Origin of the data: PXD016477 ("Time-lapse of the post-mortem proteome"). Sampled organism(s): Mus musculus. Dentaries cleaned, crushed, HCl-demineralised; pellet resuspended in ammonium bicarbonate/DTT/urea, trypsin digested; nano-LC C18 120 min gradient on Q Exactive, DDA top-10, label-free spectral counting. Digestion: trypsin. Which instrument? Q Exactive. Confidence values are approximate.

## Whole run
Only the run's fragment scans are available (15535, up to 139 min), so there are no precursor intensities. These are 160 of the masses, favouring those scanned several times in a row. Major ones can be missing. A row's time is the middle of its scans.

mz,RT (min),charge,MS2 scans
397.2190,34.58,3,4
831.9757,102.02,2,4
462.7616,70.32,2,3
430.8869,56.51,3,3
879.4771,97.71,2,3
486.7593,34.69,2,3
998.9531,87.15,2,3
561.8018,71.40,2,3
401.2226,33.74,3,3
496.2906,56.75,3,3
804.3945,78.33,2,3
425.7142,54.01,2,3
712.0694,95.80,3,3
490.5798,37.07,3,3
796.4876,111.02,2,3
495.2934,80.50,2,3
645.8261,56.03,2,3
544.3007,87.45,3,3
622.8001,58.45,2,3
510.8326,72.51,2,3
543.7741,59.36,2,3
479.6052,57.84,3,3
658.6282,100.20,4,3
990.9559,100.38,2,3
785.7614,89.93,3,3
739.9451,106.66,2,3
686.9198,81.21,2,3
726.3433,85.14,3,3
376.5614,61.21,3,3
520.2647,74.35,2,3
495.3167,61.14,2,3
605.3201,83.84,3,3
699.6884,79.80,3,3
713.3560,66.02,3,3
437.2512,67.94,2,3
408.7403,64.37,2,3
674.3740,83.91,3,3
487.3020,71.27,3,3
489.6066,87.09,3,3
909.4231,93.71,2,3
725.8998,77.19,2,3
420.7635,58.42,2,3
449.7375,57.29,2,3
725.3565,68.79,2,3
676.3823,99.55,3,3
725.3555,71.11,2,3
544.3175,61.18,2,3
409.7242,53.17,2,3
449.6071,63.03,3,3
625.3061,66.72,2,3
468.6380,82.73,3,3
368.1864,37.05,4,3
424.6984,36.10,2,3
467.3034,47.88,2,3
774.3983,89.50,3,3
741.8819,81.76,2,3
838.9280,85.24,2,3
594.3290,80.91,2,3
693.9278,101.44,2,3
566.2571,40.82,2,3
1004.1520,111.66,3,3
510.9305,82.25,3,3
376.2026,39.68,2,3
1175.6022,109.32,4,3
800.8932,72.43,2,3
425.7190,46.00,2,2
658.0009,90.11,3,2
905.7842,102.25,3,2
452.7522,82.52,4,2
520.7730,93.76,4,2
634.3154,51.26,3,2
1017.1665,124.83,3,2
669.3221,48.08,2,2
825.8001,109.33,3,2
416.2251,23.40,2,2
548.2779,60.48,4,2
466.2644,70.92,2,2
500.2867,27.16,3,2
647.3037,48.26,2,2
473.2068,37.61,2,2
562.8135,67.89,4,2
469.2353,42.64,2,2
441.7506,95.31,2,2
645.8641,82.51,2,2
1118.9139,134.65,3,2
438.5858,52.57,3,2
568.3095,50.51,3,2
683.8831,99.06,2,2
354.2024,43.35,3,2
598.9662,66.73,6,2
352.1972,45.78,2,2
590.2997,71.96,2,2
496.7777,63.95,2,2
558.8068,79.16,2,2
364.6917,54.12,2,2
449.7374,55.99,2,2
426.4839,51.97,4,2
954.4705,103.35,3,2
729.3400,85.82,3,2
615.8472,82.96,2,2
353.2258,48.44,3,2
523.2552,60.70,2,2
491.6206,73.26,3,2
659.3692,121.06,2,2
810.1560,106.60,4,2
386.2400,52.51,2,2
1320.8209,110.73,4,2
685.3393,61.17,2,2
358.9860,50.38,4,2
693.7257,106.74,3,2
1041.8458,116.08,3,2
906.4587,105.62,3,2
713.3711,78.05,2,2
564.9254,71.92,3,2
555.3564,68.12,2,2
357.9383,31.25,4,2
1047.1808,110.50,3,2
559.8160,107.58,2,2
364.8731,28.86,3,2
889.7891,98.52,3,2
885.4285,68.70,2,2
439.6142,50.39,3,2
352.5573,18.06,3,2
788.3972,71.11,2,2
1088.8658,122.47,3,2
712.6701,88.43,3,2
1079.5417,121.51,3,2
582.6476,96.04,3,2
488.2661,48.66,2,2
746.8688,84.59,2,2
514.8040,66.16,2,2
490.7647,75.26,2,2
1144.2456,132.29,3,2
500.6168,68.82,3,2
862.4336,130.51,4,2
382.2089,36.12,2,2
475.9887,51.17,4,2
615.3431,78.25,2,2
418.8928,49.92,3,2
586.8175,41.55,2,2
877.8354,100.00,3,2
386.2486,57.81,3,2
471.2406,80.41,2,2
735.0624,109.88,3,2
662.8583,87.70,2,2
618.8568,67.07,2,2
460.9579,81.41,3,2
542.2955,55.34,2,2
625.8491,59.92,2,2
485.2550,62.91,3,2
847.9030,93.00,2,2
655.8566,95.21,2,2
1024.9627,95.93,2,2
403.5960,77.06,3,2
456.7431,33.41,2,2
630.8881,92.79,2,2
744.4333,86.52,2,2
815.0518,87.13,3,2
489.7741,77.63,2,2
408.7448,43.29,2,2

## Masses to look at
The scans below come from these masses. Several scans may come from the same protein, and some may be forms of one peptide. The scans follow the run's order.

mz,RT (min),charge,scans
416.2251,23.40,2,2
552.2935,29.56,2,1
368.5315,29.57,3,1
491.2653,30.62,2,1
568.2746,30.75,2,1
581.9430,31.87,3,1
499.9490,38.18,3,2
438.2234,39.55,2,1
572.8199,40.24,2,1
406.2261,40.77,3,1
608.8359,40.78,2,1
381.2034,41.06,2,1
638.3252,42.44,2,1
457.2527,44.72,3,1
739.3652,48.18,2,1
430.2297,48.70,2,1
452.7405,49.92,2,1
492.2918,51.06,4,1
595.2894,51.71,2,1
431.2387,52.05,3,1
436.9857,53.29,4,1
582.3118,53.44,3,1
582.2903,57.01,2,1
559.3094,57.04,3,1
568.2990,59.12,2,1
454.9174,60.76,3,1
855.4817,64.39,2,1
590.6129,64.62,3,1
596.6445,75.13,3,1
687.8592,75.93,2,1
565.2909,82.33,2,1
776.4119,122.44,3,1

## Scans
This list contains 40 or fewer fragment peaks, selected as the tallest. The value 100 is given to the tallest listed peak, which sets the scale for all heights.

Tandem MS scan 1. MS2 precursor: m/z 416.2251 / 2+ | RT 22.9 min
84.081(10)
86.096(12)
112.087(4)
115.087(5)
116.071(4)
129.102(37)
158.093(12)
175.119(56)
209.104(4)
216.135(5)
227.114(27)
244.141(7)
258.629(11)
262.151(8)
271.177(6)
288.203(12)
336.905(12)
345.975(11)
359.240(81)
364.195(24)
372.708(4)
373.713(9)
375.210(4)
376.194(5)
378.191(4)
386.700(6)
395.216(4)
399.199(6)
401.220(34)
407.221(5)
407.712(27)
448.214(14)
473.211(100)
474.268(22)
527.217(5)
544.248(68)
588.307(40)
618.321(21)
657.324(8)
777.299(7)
Best match: SRNDAIR
Match confidence: 50%
Competing matches: SRNDALR, 50%
Fragment matches (top candidate): 86.10 = L/I immonium, 112.09 = R-NH3 immonium, 158.09 = y1-NH3, 175.12 = y1, 227.11 = b2-NH3, 244.14 = b2, 271.18 = y2-NH3, 288.20 = y2, 359.24 = y3, 364.20 = y6-NH3++, 372.71 = y6++, 407.22 = precursor-H2O++, 407.71 = precursor-NH3++, 473.21 = b4, 474.27 = y4, 527.22 = b5-NH3, 544.25 = b5, 588.31 = y5, 657.32 = b6

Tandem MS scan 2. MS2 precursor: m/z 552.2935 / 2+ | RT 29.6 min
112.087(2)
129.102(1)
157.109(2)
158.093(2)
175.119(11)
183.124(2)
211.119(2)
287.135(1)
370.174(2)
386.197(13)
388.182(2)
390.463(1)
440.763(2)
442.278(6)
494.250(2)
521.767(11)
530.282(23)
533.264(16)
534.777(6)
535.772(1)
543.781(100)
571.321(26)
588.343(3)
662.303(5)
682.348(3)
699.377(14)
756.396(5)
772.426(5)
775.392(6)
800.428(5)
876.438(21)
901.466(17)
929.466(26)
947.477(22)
Best match: RATLEQTER
Match confidence: 99%
Fragment matches: 112.09 = R-NH3 immonium, 157.11 = y1-H2O, 158.09 = y1-NH3, 175.12 = y1, 211.12 = b2-NH3, 287.14 = y2-NH3, 388.18 = y3-NH3, 442.28 = b4, 533.26 = y4, 543.78 = precursor-NH3++, 571.32 = b5, 662.30 = y5, 682.35 = b6-NH3, 699.38 = b6, 772.43 = a7, 775.39 = y6, 800.43 = b7, 876.44 = y7, 901.47 = a8, 929.47 = b8, 947.48 = y8

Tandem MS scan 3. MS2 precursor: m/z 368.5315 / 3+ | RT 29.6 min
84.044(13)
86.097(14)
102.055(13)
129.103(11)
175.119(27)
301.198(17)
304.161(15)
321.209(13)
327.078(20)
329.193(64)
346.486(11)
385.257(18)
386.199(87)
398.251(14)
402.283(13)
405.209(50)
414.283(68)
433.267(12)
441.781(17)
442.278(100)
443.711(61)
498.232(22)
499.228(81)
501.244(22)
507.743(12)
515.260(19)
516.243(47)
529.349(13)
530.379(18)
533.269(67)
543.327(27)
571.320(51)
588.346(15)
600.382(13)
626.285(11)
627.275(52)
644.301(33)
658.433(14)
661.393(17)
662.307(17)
The same neutral mass as scan 2, at another charge and at about the same time. Recurring here: scan 2's b4, b5, y1, y4 and y5.
Best match: RATLEQTER
Match confidence: 99%
Fragment matches: 84.04 = E-H2O immonium, 86.10 = L/I immonium, 102.06 = E immonium, 175.12 = y1, 301.20 = a3, 304.16 = y2, 329.19 = b3, 405.21 = y3, 414.28 = a4, 442.28 = b4, 515.26 = y4-H2O, 516.24 = y4-NH3, 533.27 = y4, 543.33 = a5, 571.32 = b5, 644.30 = y5-H2O, 662.31 = y5

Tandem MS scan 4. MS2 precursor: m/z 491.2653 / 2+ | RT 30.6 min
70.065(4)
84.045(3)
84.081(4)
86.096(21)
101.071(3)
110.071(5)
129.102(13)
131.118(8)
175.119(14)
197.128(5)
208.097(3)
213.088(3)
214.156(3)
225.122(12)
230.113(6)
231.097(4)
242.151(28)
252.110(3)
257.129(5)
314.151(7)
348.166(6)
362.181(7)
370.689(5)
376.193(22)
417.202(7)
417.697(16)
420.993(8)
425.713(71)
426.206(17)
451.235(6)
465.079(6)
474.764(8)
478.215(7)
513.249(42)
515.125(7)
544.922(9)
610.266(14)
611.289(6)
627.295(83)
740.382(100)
Best match: IQLNHSNR
Match confidence: 99%
Fragment matches: 84.05 = Q-NH3 immonium, 86.10 = L/I immonium, 101.07 = Q immonium, 110.07 = H immonium, 175.12 = y1, 214.16 = a2, 225.12 = b2-NH3, 242.15 = b2, 252.11 = internal NH, 257.13 = y4++, 314.15 = y5++, 362.18 = y6-NH3++, 370.69 = y6++, 376.19 = y3, 425.71 = y7-H2O++, 426.21 = y7-NH3++, 513.25 = y4, 610.27 = y5-NH3, 627.30 = y5, 740.38 = y6

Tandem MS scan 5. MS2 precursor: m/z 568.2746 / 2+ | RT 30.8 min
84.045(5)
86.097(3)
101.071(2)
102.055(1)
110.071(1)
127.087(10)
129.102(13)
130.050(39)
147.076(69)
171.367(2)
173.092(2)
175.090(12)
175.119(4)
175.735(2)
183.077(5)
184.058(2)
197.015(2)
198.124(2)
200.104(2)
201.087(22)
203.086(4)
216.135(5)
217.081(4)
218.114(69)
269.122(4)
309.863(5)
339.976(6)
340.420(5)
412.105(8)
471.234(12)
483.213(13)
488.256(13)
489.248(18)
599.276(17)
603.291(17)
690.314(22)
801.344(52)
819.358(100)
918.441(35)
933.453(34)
Best match: AMSKANSEVAQ
Match confidence: 99%
Fragment matches: 84.05 = E-H2O immonium, 101.07 = Q immonium, 102.06 = E immonium, 130.05 = y1-NH3, 147.08 = y1, 175.09 = a2, 198.12 = internal SK-H2O, 200.10 = y2-H2O, 201.09 = y2-NH3, 203.09 = b2, 216.14 = internal SK, 217.08 = internal SE, 218.11 = y2, 471.23 = b5-H2O, 489.25 = b5, 603.29 = b6, 690.31 = b7, 801.34 = b8-H2O, 819.36 = b8, 918.44 = b9, 933.45 = y9

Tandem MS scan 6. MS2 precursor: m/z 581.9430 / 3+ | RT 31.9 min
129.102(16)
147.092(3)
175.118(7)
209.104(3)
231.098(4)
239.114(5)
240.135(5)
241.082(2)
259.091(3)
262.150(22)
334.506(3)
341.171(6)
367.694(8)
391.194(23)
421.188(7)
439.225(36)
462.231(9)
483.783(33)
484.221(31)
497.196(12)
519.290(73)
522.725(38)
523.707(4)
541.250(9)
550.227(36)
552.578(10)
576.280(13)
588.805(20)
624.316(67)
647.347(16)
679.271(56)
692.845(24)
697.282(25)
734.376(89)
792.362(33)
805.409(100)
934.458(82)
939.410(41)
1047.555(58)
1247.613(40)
Best match: EETHAELEASQKESR
Match confidence: 99%
Fragment matches: 175.12 = y1, 209.10 = internal HA, 231.10 = a2, 239.11 = internal TH, 241.08 = b2-H2O, 259.09 = b2, 262.15 = y2, 367.69 = y6++, 391.19 = y3, 462.23 = y12+++, 497.20 = b4, 519.29 = y4, 550.23 = b5-H2O, 588.81 = y10++, 624.32 = y11++, 647.35 = y5, 679.27 = b6-H2O, 692.85 = y12++, 697.28 = b6, 734.38 = y6, 792.36 = b7-H2O, 805.41 = y7, 934.46 = y8, 939.41 = b8, 1047.56 = y9, 1247.61 = y11

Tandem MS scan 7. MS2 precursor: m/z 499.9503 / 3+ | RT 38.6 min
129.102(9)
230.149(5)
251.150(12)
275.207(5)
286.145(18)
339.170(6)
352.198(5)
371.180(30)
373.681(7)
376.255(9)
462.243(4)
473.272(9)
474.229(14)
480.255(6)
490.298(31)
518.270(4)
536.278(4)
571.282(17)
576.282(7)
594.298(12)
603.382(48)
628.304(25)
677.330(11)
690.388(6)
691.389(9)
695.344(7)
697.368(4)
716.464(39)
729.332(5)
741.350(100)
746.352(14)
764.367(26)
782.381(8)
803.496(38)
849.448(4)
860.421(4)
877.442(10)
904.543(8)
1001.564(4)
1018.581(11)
Best match: LHTQNTSLINTKK
Match confidence: 98%
Fragment matches: 129.10 = y1-H2O, 230.15 = internal TK, 251.15 = b2, 275.21 = y2, 339.17 = b6-H2O++, 352.20 = b3, 376.26 = y3, 462.24 = b4-H2O, 473.27 = y4-NH3, 480.26 = b4, 490.30 = y4, 576.28 = b5-H2O, 594.30 = b5, 603.38 = y5, 677.33 = b6-H2O, 695.34 = b6, 716.46 = y6, 764.37 = b7-H2O, 782.38 = b7, 803.50 = y7, 877.44 = b8-H2O, 904.54 = y8, 1001.56 = y9-NH3, 1018.58 = y9

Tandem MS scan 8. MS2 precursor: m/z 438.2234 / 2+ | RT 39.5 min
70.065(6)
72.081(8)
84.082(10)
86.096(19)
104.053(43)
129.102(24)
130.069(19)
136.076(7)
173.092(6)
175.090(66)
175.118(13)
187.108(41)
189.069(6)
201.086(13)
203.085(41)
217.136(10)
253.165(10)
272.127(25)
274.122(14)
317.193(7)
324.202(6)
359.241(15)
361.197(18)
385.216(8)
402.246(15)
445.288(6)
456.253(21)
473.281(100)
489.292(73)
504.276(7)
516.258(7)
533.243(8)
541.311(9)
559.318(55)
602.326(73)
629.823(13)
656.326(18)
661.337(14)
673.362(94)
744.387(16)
Best match: MAAEALRN
Match confidence: 99%
Fragment matches: 86.10 = L/I immonium, 104.05 = M immonium, 173.09 = internal AE-CO, 175.09 = a2, 201.09 = internal AE, 203.09 = b2, 274.12 = b3, 385.22 = y3-NH3, 402.25 = y3, 456.25 = y4-NH3, 473.28 = y4, 602.33 = y5, 673.36 = y6

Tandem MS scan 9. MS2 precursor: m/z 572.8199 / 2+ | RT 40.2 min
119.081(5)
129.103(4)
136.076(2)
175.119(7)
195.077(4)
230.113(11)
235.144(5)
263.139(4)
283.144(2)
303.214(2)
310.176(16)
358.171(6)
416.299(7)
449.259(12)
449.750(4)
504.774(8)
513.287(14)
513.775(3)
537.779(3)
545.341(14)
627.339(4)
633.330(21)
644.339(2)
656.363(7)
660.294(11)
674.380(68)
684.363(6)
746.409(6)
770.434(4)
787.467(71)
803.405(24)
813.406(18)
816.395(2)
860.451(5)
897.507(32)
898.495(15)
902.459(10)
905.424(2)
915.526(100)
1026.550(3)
Best match: TQQIEELKR
Match confidence: 50%
Competing matches: TQQLEELKR, 50%
Fragment matches (top candidate): 175.12 = y1, 230.11 = b2, 303.21 = y2, 358.17 = b3, 416.30 = y3, 449.26 = y7-H2O++, 449.75 = y7-NH3++, 513.29 = y8-H2O++, 545.34 = y4, 674.38 = y5, 770.43 = y6-NH3, 787.47 = y6, 897.51 = y7-H2O, 898.50 = y7-NH3, 915.53 = y7, 1026.55 = y8-NH3

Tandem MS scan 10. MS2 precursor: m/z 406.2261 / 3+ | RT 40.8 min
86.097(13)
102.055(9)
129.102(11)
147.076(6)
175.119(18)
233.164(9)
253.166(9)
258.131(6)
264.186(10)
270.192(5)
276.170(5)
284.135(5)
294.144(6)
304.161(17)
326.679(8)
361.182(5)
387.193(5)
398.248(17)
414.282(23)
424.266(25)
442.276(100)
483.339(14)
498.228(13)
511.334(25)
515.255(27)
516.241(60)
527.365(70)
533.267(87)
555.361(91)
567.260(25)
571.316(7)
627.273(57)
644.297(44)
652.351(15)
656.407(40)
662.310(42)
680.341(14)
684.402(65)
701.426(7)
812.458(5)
Relative to scan 3, this peptide measures about 113.08 Da heavier. Recurring here: scan 3's y1, y2, y4 and y5. Moved by the same mass: scan 3's b3 to 442.28 (b4 here), b4 to 555.36 (b5 here), b5 to 684.40 (b6 here).
Best match: LRATLEQTER
Match confidence: 99%
Fragment matches: 86.10 = L/I immonium, 102.06 = E immonium, 175.12 = y1, 253.17 = b2-NH3, 258.13 = y4-H2O++, 270.19 = b2, 304.16 = y2, 387.19 = y3-H2O, 414.28 = a4, 424.27 = b4-H2O, 442.28 = b4, 515.26 = y4-H2O, 516.24 = y4-NH3, 527.37 = a5, 533.27 = y4, 555.36 = b5, 644.30 = y5-H2O, 656.41 = a6, 662.31 = y5, 684.40 = b6, 812.46 = b7

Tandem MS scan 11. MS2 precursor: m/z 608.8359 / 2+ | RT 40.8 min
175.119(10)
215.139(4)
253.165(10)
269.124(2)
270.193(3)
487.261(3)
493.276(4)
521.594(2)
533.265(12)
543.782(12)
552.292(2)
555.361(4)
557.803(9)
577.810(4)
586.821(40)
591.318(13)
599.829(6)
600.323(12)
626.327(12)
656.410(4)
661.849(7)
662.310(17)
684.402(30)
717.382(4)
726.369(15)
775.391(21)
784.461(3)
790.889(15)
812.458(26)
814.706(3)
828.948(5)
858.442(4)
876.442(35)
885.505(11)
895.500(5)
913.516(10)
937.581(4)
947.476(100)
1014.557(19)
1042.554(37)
The same neutral mass as scan 10, in a different charge state and at about the same time. Recurring here: scan 10's b2, b5, b6, b7, y1, y4 and y5.
Best match: LRATLEQTER
Match confidence: 99%
Fragment matches: 175.12 = y1, 215.14 = internal TL, 253.17 = b2-NH3, 270.19 = b2, 533.27 = y4, 543.78 = y9-NH3++, 552.29 = y9++, 555.36 = b5, 599.83 = precursor-H2O++, 600.32 = precursor-NH3++, 656.41 = a6, 662.31 = y5, 684.40 = b6, 775.39 = y6, 812.46 = b7, 858.44 = y7-H2O, 876.44 = y7, 895.50 = b8-H2O, 913.52 = b8, 947.48 = y8, 1014.56 = a9, 1042.55 = b9

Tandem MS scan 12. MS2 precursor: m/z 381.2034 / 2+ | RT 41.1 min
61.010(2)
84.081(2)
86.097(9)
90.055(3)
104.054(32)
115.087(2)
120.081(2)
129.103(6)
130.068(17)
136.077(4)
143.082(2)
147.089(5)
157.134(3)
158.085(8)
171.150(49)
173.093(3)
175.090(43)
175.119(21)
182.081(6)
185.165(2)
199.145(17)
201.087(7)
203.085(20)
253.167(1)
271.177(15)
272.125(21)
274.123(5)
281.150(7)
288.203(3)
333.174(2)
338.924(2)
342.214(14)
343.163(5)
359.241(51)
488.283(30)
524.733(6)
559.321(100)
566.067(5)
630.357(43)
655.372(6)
Against scan 8, the neutral mass is about 114.04 Da lighter. Recurring here: scan 8's b2 and b3. Shifted by that mass: that scan's y3 to 288.20 (y2 here), y4 to 359.24 (y3 here), y5 to 488.28 (y4 here), y6 to 559.32 (y5 here).
Best match: MAAEALR
Match confidence: 99%
Fragment matches: 86.10 = L/I immonium, 104.05 = M immonium, 115.09 = internal AA-CO, 143.08 = internal AA, 173.09 = internal AE-CO, 175.09 = a2, 175.12 = y1, 201.09 = internal AE, 203.09 = b2, 271.18 = y2-NH3, 272.13 = internal AAE, 274.12 = b3, 288.20 = y2, 342.21 = y3-NH3, 343.16 = internal AAEA, 359.24 = y3, 488.28 = y4, 559.32 = y5, 630.36 = y6

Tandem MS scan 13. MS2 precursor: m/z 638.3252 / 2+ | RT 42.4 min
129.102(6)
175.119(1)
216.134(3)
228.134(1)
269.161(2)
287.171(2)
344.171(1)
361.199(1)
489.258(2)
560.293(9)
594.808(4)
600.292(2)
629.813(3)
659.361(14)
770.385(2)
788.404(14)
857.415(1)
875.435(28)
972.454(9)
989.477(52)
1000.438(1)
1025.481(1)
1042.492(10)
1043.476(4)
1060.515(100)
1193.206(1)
Best match: SKANSEVAQWR
Match confidence: 99%
Fragment matches: 175.12 = y1, 216.13 = b2, 269.16 = b3-H2O, 287.17 = b3, 344.17 = y2-NH3, 361.20 = y2, 489.26 = y3, 560.29 = y4, 594.81 = y10++, 629.81 = precursor-NH3++, 659.36 = y5, 788.40 = y6, 875.44 = y7, 972.45 = y8-NH3, 989.48 = y8, 1060.52 = y9

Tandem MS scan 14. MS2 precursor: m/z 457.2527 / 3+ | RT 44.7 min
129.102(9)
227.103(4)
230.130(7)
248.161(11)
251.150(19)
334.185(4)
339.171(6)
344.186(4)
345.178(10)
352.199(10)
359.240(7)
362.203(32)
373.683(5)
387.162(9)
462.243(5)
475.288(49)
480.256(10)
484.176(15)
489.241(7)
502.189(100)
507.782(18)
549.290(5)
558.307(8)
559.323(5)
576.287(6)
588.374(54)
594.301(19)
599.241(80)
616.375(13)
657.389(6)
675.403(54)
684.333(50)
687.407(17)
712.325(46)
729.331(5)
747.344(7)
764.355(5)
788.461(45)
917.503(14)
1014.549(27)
Compared with scan 7, this peptide measures about 128.09 Da lighter. Shared peaks include that scan's b2, b3, b4 and b5. Shifted by that mass: that scan's y3 to 248.16 (y2 here), y4 to 362.20 (y3 here), y5 to 475.29 (y4 here), y6 to 588.37 (y5 here), y7 to 675.40 (y6 here).
Best match: LHTQNTSLINTK
Match confidence: 99%
Fragment matches: 129.10 = y1-H2O, 248.16 = y2, 251.15 = b2, 334.19 = b3-H2O, 339.17 = b6-H2O++, 345.18 = y3-NH3, 352.20 = b3, 362.20 = y3, 462.24 = b4-H2O, 475.29 = y4, 480.26 = b4, 576.29 = b5-H2O, 588.37 = y5, 594.30 = b5, 657.39 = y6-H2O, 675.40 = y6

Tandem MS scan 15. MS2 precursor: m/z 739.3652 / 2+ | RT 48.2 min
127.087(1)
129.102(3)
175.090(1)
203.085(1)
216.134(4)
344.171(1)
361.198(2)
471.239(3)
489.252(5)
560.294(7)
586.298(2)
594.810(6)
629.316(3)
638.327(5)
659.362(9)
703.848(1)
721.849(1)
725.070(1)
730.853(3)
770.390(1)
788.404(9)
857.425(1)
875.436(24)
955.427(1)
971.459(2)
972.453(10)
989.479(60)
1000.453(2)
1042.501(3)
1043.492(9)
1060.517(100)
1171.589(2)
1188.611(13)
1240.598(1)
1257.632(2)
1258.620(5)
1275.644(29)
Against scan 13, this peptide measures about 202.08 Da heavier. Recurring here: that scan's y2, y4, y5, y6, y7, y9 and y10++. Moved by the same mass: scan 13's b3 to 489.25 (b5 here).
Best match: AMSKANSEVAQWR
Match confidence: 99%
Fragment matches: 175.09 = a2, 203.09 = b2, 216.13 = internal SK, 344.17 = y2-NH3, 361.20 = y2, 471.24 = b5-H2O, 489.25 = b5, 560.29 = y4, 586.30 = y10-NH3++, 594.81 = y10++, 629.32 = y11-H2O++, 638.33 = y11++, 659.36 = y5, 703.85 = y12++, 730.85 = precursor-NH3++, 770.39 = y6-H2O, 788.40 = y6, 857.43 = y7-H2O, 875.44 = y7, 971.46 = b10-H2O, 972.45 = b10-NH3, 989.48 = b10, 1042.50 = y9-H2O, 1043.49 = y9-NH3, 1060.52 = y9, 1171.59 = y10-NH3, 1188.61 = y10, 1257.63 = y11-H2O, 1258.62 = y11-NH3, 1275.64 = y11

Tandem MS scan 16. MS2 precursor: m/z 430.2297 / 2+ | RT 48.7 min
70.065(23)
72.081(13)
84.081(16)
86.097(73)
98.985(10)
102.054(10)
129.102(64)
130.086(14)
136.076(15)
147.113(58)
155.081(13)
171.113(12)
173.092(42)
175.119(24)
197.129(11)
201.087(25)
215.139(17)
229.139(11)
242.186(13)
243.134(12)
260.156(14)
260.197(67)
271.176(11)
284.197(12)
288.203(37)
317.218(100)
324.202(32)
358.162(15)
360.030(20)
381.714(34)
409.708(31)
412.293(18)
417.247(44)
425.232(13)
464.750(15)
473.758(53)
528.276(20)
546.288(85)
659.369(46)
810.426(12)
Best match: AEIEELR
Match confidence: 50%
Competing matches: AELEELR, 50%
Fragment matches (top candidate): 86.10 = L/I immonium, 102.05 = E immonium, 173.09 = a2, 175.12 = y1, 201.09 = b2, 271.18 = y2-NH3, 288.20 = y2, 417.25 = y3, 528.28 = y4-H2O, 546.29 = y4, 659.37 = y5

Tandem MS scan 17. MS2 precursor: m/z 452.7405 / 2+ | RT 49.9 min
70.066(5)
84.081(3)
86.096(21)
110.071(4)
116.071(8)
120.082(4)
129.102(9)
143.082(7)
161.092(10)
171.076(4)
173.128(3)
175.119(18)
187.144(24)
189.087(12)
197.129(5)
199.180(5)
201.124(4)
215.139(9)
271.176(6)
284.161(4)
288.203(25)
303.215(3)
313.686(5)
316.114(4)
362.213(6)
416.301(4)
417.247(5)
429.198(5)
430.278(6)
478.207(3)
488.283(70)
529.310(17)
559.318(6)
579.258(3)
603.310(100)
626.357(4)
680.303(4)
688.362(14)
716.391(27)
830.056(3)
Best match: STLDAEIR
Match confidence: 99%
Fragment matches: 86.10 = L/I immonium, 161.09 = a2, 171.08 = b2-H2O, 175.12 = y1, 187.14 = internal TL-CO, 189.09 = b2, 197.13 = internal TL-H2O, 215.14 = internal TL, 271.18 = y2-NH3, 284.16 = b3-H2O, 288.20 = y2, 316.11 = internal DAE, 417.25 = y3, 429.20 = internal LDAE, 488.28 = y4, 603.31 = y5, 716.39 = y6

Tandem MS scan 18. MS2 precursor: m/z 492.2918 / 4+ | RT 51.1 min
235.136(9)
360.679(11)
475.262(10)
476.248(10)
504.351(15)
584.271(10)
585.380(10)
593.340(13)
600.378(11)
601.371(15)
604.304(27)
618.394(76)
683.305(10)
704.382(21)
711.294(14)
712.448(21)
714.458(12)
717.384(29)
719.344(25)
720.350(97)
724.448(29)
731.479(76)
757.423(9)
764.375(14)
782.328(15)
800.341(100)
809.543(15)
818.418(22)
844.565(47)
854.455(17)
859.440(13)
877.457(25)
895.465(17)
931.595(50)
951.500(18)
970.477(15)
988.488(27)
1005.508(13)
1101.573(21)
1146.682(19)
Best match: VQLLHTQNTSLINTKKK
Match confidence: 90%
Fragment matches: 504.35 = y4, 600.38 = y5-H2O, 601.37 = y5-NH3, 618.39 = y5, 714.46 = y6-NH3, 731.48 = y6, 844.57 = y7, 931.60 = y8, 1146.68 = y10

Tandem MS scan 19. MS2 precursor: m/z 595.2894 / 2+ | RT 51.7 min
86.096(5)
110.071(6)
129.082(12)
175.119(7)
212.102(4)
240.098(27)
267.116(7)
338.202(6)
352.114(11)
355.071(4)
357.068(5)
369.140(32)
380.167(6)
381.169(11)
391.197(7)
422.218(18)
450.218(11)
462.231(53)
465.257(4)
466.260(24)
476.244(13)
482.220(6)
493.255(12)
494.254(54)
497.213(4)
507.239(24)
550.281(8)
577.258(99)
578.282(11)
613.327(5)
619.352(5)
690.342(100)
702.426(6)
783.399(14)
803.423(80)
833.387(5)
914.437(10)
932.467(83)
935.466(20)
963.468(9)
Best match: EQELLDASER
Match confidence: 99%
Fragment matches: 86.10 = L/I immonium, 175.12 = y1, 240.10 = b2-H2O, 369.14 = b3-H2O, 391.20 = y3, 462.23 = y4, 482.22 = b4-H2O, 577.26 = y5, 690.34 = y6, 803.42 = y7, 932.47 = y8

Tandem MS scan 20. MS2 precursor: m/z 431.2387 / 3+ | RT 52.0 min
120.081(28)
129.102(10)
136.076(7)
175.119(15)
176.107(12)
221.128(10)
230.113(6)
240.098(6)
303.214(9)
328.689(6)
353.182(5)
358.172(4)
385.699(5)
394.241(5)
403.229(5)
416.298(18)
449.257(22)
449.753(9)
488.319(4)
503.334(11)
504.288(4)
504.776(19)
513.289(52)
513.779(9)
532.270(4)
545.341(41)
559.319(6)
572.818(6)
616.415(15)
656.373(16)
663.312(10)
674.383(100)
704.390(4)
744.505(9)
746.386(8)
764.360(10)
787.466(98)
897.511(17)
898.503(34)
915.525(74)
Best match: FTQQIEELKR
Match confidence: 99%
Fragment matches: 120.08 = F immonium, 175.12 = y1, 221.13 = a2, 230.11 = internal TQ, 303.21 = y2, 328.69 = y5-H2O++, 358.17 = internal TQQ, 394.24 = y6++, 416.30 = y3, 449.26 = y7-H2O++, 449.75 = y7-NH3++, 513.29 = y8-H2O++, 513.78 = y8-NH3++, 545.34 = y4, 572.82 = y9++, 656.37 = y5-H2O, 674.38 = y5, 787.47 = y6, 897.51 = y7-H2O, 898.50 = y7-NH3, 915.53 = y7

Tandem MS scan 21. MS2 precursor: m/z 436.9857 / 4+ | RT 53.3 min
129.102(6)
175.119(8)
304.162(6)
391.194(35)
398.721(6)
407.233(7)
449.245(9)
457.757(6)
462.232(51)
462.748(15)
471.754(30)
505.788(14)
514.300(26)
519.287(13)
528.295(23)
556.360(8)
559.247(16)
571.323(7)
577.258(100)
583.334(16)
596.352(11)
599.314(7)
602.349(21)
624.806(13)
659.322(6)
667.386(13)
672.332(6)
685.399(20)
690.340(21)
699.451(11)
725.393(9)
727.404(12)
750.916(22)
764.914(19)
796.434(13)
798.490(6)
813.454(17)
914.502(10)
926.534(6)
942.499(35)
Compared with scan 19, the neutral mass is about 555.35 Da heavier. The peaks in common include scan 19's y1, y3, y4, y5 and y6.
Best match: SRKIAEQELLDASER
Match confidence: 99%
Fragment matches: 175.12 = y1, 304.16 = y2, 391.19 = y3, 398.72 = b7-NH3++, 407.23 = b7++, 462.23 = y4, 462.75 = b8-H2O++, 471.75 = b8++, 519.29 = b9-H2O++, 528.30 = b9++, 556.36 = b5, 559.25 = y5-H2O, 577.26 = y5, 667.39 = b6-H2O, 672.33 = y6-H2O, 685.40 = b6, 690.34 = y6, 796.43 = b7-NH3, 813.45 = b7, 914.50 = a8, 942.50 = b8

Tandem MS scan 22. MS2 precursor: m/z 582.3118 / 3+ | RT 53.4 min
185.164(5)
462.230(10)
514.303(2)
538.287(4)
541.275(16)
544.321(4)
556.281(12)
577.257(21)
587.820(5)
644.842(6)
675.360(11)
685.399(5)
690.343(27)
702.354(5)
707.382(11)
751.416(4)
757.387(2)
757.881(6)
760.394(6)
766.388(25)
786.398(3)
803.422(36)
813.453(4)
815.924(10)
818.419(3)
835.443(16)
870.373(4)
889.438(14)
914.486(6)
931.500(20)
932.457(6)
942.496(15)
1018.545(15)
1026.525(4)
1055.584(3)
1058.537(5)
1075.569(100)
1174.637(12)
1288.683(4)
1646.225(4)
Same neutral mass as scan 21, in a different charge state and at about the same time. Shared peaks include that scan's b6, b7, b8, y4, y5 and y6.
Best match: SRKIAEQELLDASER
Match confidence: 90%
Fragment matches: 462.23 = y4, 577.26 = y5, 685.40 = b6, 690.34 = y6, 786.40 = y7-NH3, 803.42 = y7, 813.45 = b7, 932.46 = y8, 942.50 = b8, 1055.58 = b9

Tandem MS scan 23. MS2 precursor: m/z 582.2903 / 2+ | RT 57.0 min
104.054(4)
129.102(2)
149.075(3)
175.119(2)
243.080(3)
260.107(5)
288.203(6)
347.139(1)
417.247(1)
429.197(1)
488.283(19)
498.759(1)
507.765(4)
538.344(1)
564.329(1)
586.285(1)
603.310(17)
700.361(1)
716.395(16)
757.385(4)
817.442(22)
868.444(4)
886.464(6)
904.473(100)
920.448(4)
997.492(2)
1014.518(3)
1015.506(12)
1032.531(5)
Relative to scan 17, this peptide measures about 259.10 Da heavier. Recurring here: that scan's y1, y2, y3, y4, y5 and y6.
Best match: MQSTLDAEIR
Match confidence: 99%
Fragment matches: 104.05 = M immonium, 175.12 = y1, 243.08 = b2-NH3, 260.11 = b2, 288.20 = y2, 347.14 = b3, 417.25 = y3, 429.20 = internal LDAE, 488.28 = y4, 507.77 = y9-H2O++, 586.29 = y5-NH3, 603.31 = y5, 716.40 = y6, 817.44 = y7, 886.46 = y8-H2O, 904.47 = y8, 1014.52 = y9-H2O, 1015.51 = y9-NH3, 1032.53 = y9

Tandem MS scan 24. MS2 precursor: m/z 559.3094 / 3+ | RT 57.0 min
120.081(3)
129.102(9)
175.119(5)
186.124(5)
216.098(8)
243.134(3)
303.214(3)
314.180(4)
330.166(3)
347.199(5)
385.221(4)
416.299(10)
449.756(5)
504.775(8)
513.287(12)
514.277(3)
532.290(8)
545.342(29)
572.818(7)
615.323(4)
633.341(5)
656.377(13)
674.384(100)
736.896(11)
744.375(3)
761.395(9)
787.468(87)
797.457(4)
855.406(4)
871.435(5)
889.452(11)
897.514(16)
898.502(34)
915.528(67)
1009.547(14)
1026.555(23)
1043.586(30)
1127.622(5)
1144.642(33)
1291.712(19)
Against scan 20, this peptide measures about 384.21 Da heavier. The peaks in common include that scan's y1, y2, y3, y4, y5, y6, y7 and y9++.
Best match: GKQAFTQQIEELKR
Match confidence: 99%
Fragment matches: 120.08 = F immonium, 175.12 = y1, 186.12 = b2, 243.13 = internal IE, 303.21 = y2, 314.18 = b3, 385.22 = b4, 416.30 = y3, 449.76 = y7-NH3++, 513.29 = y8-H2O++, 514.28 = b5-H2O, 532.29 = b5, 545.34 = y4, 572.82 = y9++, 615.32 = b6-H2O, 633.34 = b6, 656.38 = y5-H2O, 674.38 = y5, 736.90 = y12-H2O++, 744.38 = b7-NH3, 761.40 = b7, 787.47 = y6, 871.44 = b8-H2O, 889.45 = b8, 897.51 = y7-H2O, 898.50 = y7-NH3, 915.53 = y7, 1026.56 = y8-NH3, 1043.59 = y8, 1144.64 = y9, 1291.71 = y10

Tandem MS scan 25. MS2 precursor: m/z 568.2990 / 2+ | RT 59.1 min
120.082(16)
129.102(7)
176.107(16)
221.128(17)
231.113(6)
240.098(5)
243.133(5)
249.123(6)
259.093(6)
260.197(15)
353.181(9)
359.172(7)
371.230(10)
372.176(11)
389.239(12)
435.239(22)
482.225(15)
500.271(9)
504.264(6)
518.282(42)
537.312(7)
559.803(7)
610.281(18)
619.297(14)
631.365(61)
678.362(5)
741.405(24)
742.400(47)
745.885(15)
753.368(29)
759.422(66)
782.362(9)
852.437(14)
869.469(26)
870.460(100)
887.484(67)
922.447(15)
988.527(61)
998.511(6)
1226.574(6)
Against scan 20, the neutral mass is about 156.11 Da lighter. Shifted by that mass: that scan's y4 to 389.24 (y3 here), y5 to 518.28 (y4 here), y6 to 631.37 (y5 here), y7 to 759.42 (y6 here).
Best match: FTQQIEELK
Match confidence: 90%
Fragment matches: 120.08 = F immonium, 129.10 = y1-H2O, 221.13 = a2, 231.11 = b2-H2O, 243.13 = internal IE, 249.12 = b2, 259.09 = internal EE, 260.20 = y2, 359.17 = b3-H2O, 371.23 = y3-H2O, 372.18 = internal IEE, 389.24 = y3, 435.24 = y7-H2O++, 500.27 = y4-H2O, 518.28 = y4, 631.37 = y5, 742.40 = y6-NH3, 759.42 = y6, 869.47 = y7-H2O, 870.46 = y7-NH3, 887.48 = y7, 988.53 = y8

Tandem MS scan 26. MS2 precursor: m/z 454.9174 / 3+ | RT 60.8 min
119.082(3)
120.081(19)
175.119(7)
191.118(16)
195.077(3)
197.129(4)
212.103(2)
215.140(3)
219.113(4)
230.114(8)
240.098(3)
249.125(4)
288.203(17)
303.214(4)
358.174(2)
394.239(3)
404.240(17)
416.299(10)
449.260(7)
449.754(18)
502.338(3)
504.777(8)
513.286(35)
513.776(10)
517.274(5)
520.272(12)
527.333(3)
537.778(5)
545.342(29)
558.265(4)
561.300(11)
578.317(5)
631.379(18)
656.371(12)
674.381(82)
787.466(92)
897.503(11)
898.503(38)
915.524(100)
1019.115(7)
Against scan 20, the neutral mass is about 71.04 Da heavier. Recurring here: that scan's y1, y2, y3, y4, y5, y6, y6++ and y7.
Best match: AFTQQIEELKR
Match confidence: 99%
Fragment matches: 120.08 = F immonium, 175.12 = y1, 191.12 = a2, 212.10 = internal TQ-H2O, 219.11 = b2, 230.11 = internal TQ, 249.13 = internal FT, 303.21 = y2, 358.17 = internal TQQ, 394.24 = y6++, 416.30 = y3, 449.26 = y7-H2O++, 449.75 = y7-NH3++, 513.29 = y8-H2O++, 527.33 = y4-H2O, 545.34 = y4, 558.27 = b5-H2O, 656.37 = y5-H2O, 674.38 = y5, 787.47 = y6, 898.50 = y7-NH3, 915.52 = y7

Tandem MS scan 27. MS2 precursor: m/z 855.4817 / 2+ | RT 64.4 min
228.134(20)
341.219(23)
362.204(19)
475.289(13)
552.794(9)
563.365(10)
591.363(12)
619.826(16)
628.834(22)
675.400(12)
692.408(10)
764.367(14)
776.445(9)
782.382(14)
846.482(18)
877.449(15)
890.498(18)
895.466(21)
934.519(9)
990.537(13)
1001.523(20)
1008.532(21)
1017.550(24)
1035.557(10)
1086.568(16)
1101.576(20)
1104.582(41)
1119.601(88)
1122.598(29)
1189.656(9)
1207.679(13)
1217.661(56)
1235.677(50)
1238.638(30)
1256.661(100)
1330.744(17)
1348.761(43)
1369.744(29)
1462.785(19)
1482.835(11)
Compared with scan 18, the neutral mass is about 256.19 Da lighter. Moved by the same mass: scan 18's y5 to 362.20 (y3 here), y6 to 475.29 (y4 here), y8 to 675.40 (y6 here), y10 to 890.50 (y8 here).
Best match: VQLLHTQNTSLINTK
Match confidence: 99%
Fragment matches: 228.13 = b2, 341.22 = b3, 362.20 = y3, 475.29 = y4, 552.79 = b10-H2O++, 563.37 = a5, 591.36 = b5, 619.83 = y11-H2O++, 628.83 = y11++, 675.40 = y6, 692.41 = b6, 776.45 = y7, 846.48 = precursor-H2O++, 890.50 = y8, 934.52 = b8, 1001.52 = y9-NH3, 1017.55 = b9-H2O, 1035.56 = b9, 1104.58 = b10-H2O, 1119.60 = y10, 1122.60 = b10, 1207.68 = a11, 1217.66 = b11-H2O, 1235.68 = b11, 1238.64 = y11-H2O, 1256.66 = y11, 1330.74 = b12-H2O, 1348.76 = b12, 1369.74 = y12, 1482.84 = y13

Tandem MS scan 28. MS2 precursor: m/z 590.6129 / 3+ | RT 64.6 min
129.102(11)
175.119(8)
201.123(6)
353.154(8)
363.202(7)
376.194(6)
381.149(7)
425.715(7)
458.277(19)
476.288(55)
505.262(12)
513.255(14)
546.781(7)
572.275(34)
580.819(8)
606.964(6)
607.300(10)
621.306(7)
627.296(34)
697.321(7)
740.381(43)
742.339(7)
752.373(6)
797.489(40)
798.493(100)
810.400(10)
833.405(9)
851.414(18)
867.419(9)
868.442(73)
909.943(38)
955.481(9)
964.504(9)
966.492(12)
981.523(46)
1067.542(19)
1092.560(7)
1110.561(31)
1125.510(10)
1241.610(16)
Compared with scan 4, this peptide measures about 788.30 Da heavier. The peaks in common include scan 4's y1, y3, y4, y5 and y6.
Best match: GDLNEMEIQLNHSNR
Match confidence: 99%
Fragment matches: 175.12 = y1, 376.19 = y3, 425.72 = y7-H2O++, 513.26 = y4, 546.78 = y9-H2O++, 621.31 = y10++, 627.30 = y5, 740.38 = y6, 851.41 = y7-NH3, 868.44 = y7, 964.50 = y8-NH3, 981.52 = y8, 1092.56 = y9-H2O, 1110.56 = y9, 1241.61 = y10

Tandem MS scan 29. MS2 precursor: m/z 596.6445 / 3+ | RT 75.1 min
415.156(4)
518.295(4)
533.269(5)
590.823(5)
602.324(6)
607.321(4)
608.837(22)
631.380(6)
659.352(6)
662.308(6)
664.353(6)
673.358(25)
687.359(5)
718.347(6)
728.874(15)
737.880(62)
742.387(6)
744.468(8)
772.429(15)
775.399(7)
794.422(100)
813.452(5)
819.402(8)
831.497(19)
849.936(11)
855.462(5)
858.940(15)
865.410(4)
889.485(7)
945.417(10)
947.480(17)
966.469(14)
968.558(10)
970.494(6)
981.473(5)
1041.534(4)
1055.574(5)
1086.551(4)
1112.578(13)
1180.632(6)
Relative to scan 11, this peptide measures about 571.25 Da heavier. Recurring here: that scan's y4, y5, y6 and y8.
Best match: AEIEELRATLEQTER
Match confidence: 99%
Fragment matches: 533.27 = y4, 608.84 = y10++, 662.31 = y5, 664.35 = y11-H2O++, 673.36 = y11++, 728.87 = y12-H2O++, 737.88 = y12++, 775.40 = y6, 794.42 = y13++, 849.94 = y14-H2O++, 858.94 = y14++, 947.48 = y8, 1086.55 = y9-NH3

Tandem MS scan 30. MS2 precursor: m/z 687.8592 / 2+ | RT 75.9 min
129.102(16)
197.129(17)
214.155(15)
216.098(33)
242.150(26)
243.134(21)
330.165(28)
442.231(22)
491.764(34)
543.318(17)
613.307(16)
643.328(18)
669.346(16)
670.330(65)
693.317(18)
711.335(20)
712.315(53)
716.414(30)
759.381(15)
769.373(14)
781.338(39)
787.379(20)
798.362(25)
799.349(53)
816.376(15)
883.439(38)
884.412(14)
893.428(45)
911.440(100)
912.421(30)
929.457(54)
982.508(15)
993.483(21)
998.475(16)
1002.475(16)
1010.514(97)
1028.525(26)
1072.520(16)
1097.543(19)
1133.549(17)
Best match: QLDEKDSLVSQL
Match confidence: 90%
Fragment matches: 214.16 = a2, 216.10 = internal SQ, 242.15 = b2, 243.13 = y2-NH3, 330.17 = y3-NH3, 613.31 = b11-H2O++, 711.34 = b6-H2O, 712.32 = b6-NH3, 798.36 = b7-H2O, 799.35 = b7-NH3, 816.38 = b7, 911.44 = b8-H2O, 929.46 = b8, 1010.51 = b9-H2O, 1028.53 = b9, 1097.54 = b10-H2O

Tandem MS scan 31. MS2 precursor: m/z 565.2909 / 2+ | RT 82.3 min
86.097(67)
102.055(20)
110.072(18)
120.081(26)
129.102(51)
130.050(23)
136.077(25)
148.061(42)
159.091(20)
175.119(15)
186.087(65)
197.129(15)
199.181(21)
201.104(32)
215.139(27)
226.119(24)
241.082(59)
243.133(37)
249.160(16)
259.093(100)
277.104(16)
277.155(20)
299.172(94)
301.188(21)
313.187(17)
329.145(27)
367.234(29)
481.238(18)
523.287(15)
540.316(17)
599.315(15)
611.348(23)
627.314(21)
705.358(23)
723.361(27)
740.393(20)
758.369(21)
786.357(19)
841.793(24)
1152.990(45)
Best match: ANLLQAEIEE
Match confidence: 99%
Fragment matches: 86.10 = L/I immonium, 102.06 = E immonium, 130.05 = y1-H2O, 148.06 = y1, 186.09 = b2, 215.14 = internal EI-CO, 243.13 = internal EI, 259.09 = y2-H2O, 277.10 = y2, 299.17 = b3, 313.19 = internal LQA, 329.15 = internal QAE, 523.29 = b5-NH3, 540.32 = b5, 611.35 = b6, 723.36 = b7-NH3, 740.39 = b7

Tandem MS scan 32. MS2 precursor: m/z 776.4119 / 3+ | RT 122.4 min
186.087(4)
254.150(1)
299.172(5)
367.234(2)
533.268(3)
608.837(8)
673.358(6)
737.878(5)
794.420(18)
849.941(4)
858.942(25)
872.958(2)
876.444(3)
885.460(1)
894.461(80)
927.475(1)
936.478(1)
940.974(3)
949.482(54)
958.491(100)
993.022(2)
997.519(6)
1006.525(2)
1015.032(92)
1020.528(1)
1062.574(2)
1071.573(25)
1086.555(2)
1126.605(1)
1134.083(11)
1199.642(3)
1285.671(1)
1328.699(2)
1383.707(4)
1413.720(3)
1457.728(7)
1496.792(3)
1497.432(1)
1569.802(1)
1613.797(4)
Against scan 29, the neutral mass is about 539.30 Da heavier. The peaks in common include scan 29's y4, y10++, y11++, y12++, y13++ and y14++.
Best match: ANLLQAEIEELRATLEQTER
Match confidence: 99%
Fragment matches: 186.09 = b2, 299.17 = b3, 533.27 = y4, 608.84 = y10++, 673.36 = y11++, 737.88 = y12++, 794.42 = y13++, 849.94 = y14-H2O++, 858.94 = y14++, 876.44 = y7, 885.46 = y15-H2O++, 894.46 = y15++, 949.48 = y16-H2O++, 958.49 = y16++, 1006.53 = y17-NH3++, 1015.03 = y17++, 1062.57 = y18-H2O++, 1071.57 = y18++, 1086.56 = y9-NH3, 1199.64 = y10-NH3, 1457.73 = y12-NH3

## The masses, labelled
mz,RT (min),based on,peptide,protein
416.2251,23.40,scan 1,SRNDAIR (I or L uncertain),Myh1 (or a close relative)
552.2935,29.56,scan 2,RATLEQTER,Myh1 (or a close relative)
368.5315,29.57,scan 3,RATLEQTER,Myh1 (or a close relative)
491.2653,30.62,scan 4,IQLNHSNR,Myh1 (or a close relative)
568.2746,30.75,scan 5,AMSKANSEVAQ,Myh1 (or a close relative)
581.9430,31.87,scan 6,EETHAELEASQKESR,Myh1
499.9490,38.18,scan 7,LHTQNTSLINTKK,Myh1 (or a close relative)
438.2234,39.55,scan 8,MAAEALRN,Myh1 (or a close relative)
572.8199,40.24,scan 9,TQQIEELKR (I or L uncertain),Myh1 (or a close relative)
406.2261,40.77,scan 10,LRATLEQTER,Myh1 (or a close relative)
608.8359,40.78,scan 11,LRATLEQTER,Myh1 (or a close relative)
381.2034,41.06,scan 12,MAAEALR,Myh1 (or a close relative)
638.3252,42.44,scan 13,SKANSEVAQWR,Myh1 (or a close relative)
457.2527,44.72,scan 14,LHTQNTSLINTK,Myh1 (or a close relative)
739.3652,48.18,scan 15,AMSKANSEVAQWR,Myh1 (or a close relative)
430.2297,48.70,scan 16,AEIEELR (I or L uncertain),Myh1 (or a close relative)
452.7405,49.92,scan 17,STLDAEIR,Myh1 (or a close relative)
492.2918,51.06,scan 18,VQLLHTQNTSLINTKKK,Myh1 (or a close relative)
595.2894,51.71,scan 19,EQELLDASER,Myh1 (or a close relative)
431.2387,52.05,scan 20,FTQQIEELKR,Myh1 (or a close relative)
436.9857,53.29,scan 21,SRKIAEQELLDASER,Myh1 (or a close relative)
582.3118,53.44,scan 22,SRKIAEQELLDASER,Myh1 (or a close relative)
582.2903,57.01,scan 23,MQSTLDAEIR,Myh1 (or a close relative)
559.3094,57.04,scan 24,GKQAFTQQIEELKR,Myh1 (or a close relative)
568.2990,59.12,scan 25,FTQQIEELK,Myh1 (or a close relative)
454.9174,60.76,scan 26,AFTQQIEELKR,Myh1 (or a close relative)
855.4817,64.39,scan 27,VQLLHTQNTSLINTK,Myh1 (or a close relative)
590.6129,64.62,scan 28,GDLNEMEIQLNHSNR,Myh1 (or a close relative)
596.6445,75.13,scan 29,AEIEELRATLEQTER,Myh1 (or a close relative)
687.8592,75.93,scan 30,QLDEKDSLVSQL,Myh1
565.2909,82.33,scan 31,ANLLQAEIEE,Myh1 (or a close relative)
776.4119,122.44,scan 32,ANLLQAEIEELRATLEQTER,Myh1 (or a close relative)

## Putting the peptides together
- Scans 1, 2, 3, 4, 5, 6, 7, 8, 9, 10, 11, 12, 13, 14, 15, 16, 17, 18, 19, 20, 21, 22, 23, 24, 25, 26, 27, 28, 29, 30, 31 and 32: 29 peptides of Myosin-1 (Myh1, Q5SX40). These scans cover residues 1297-1308, 1311-1324, 1367-1379, 1468-1482, 1604-1620, 1627-1649 and 1685-1736 of its 1942 residues. 27 of the peptides could also come from a close relative.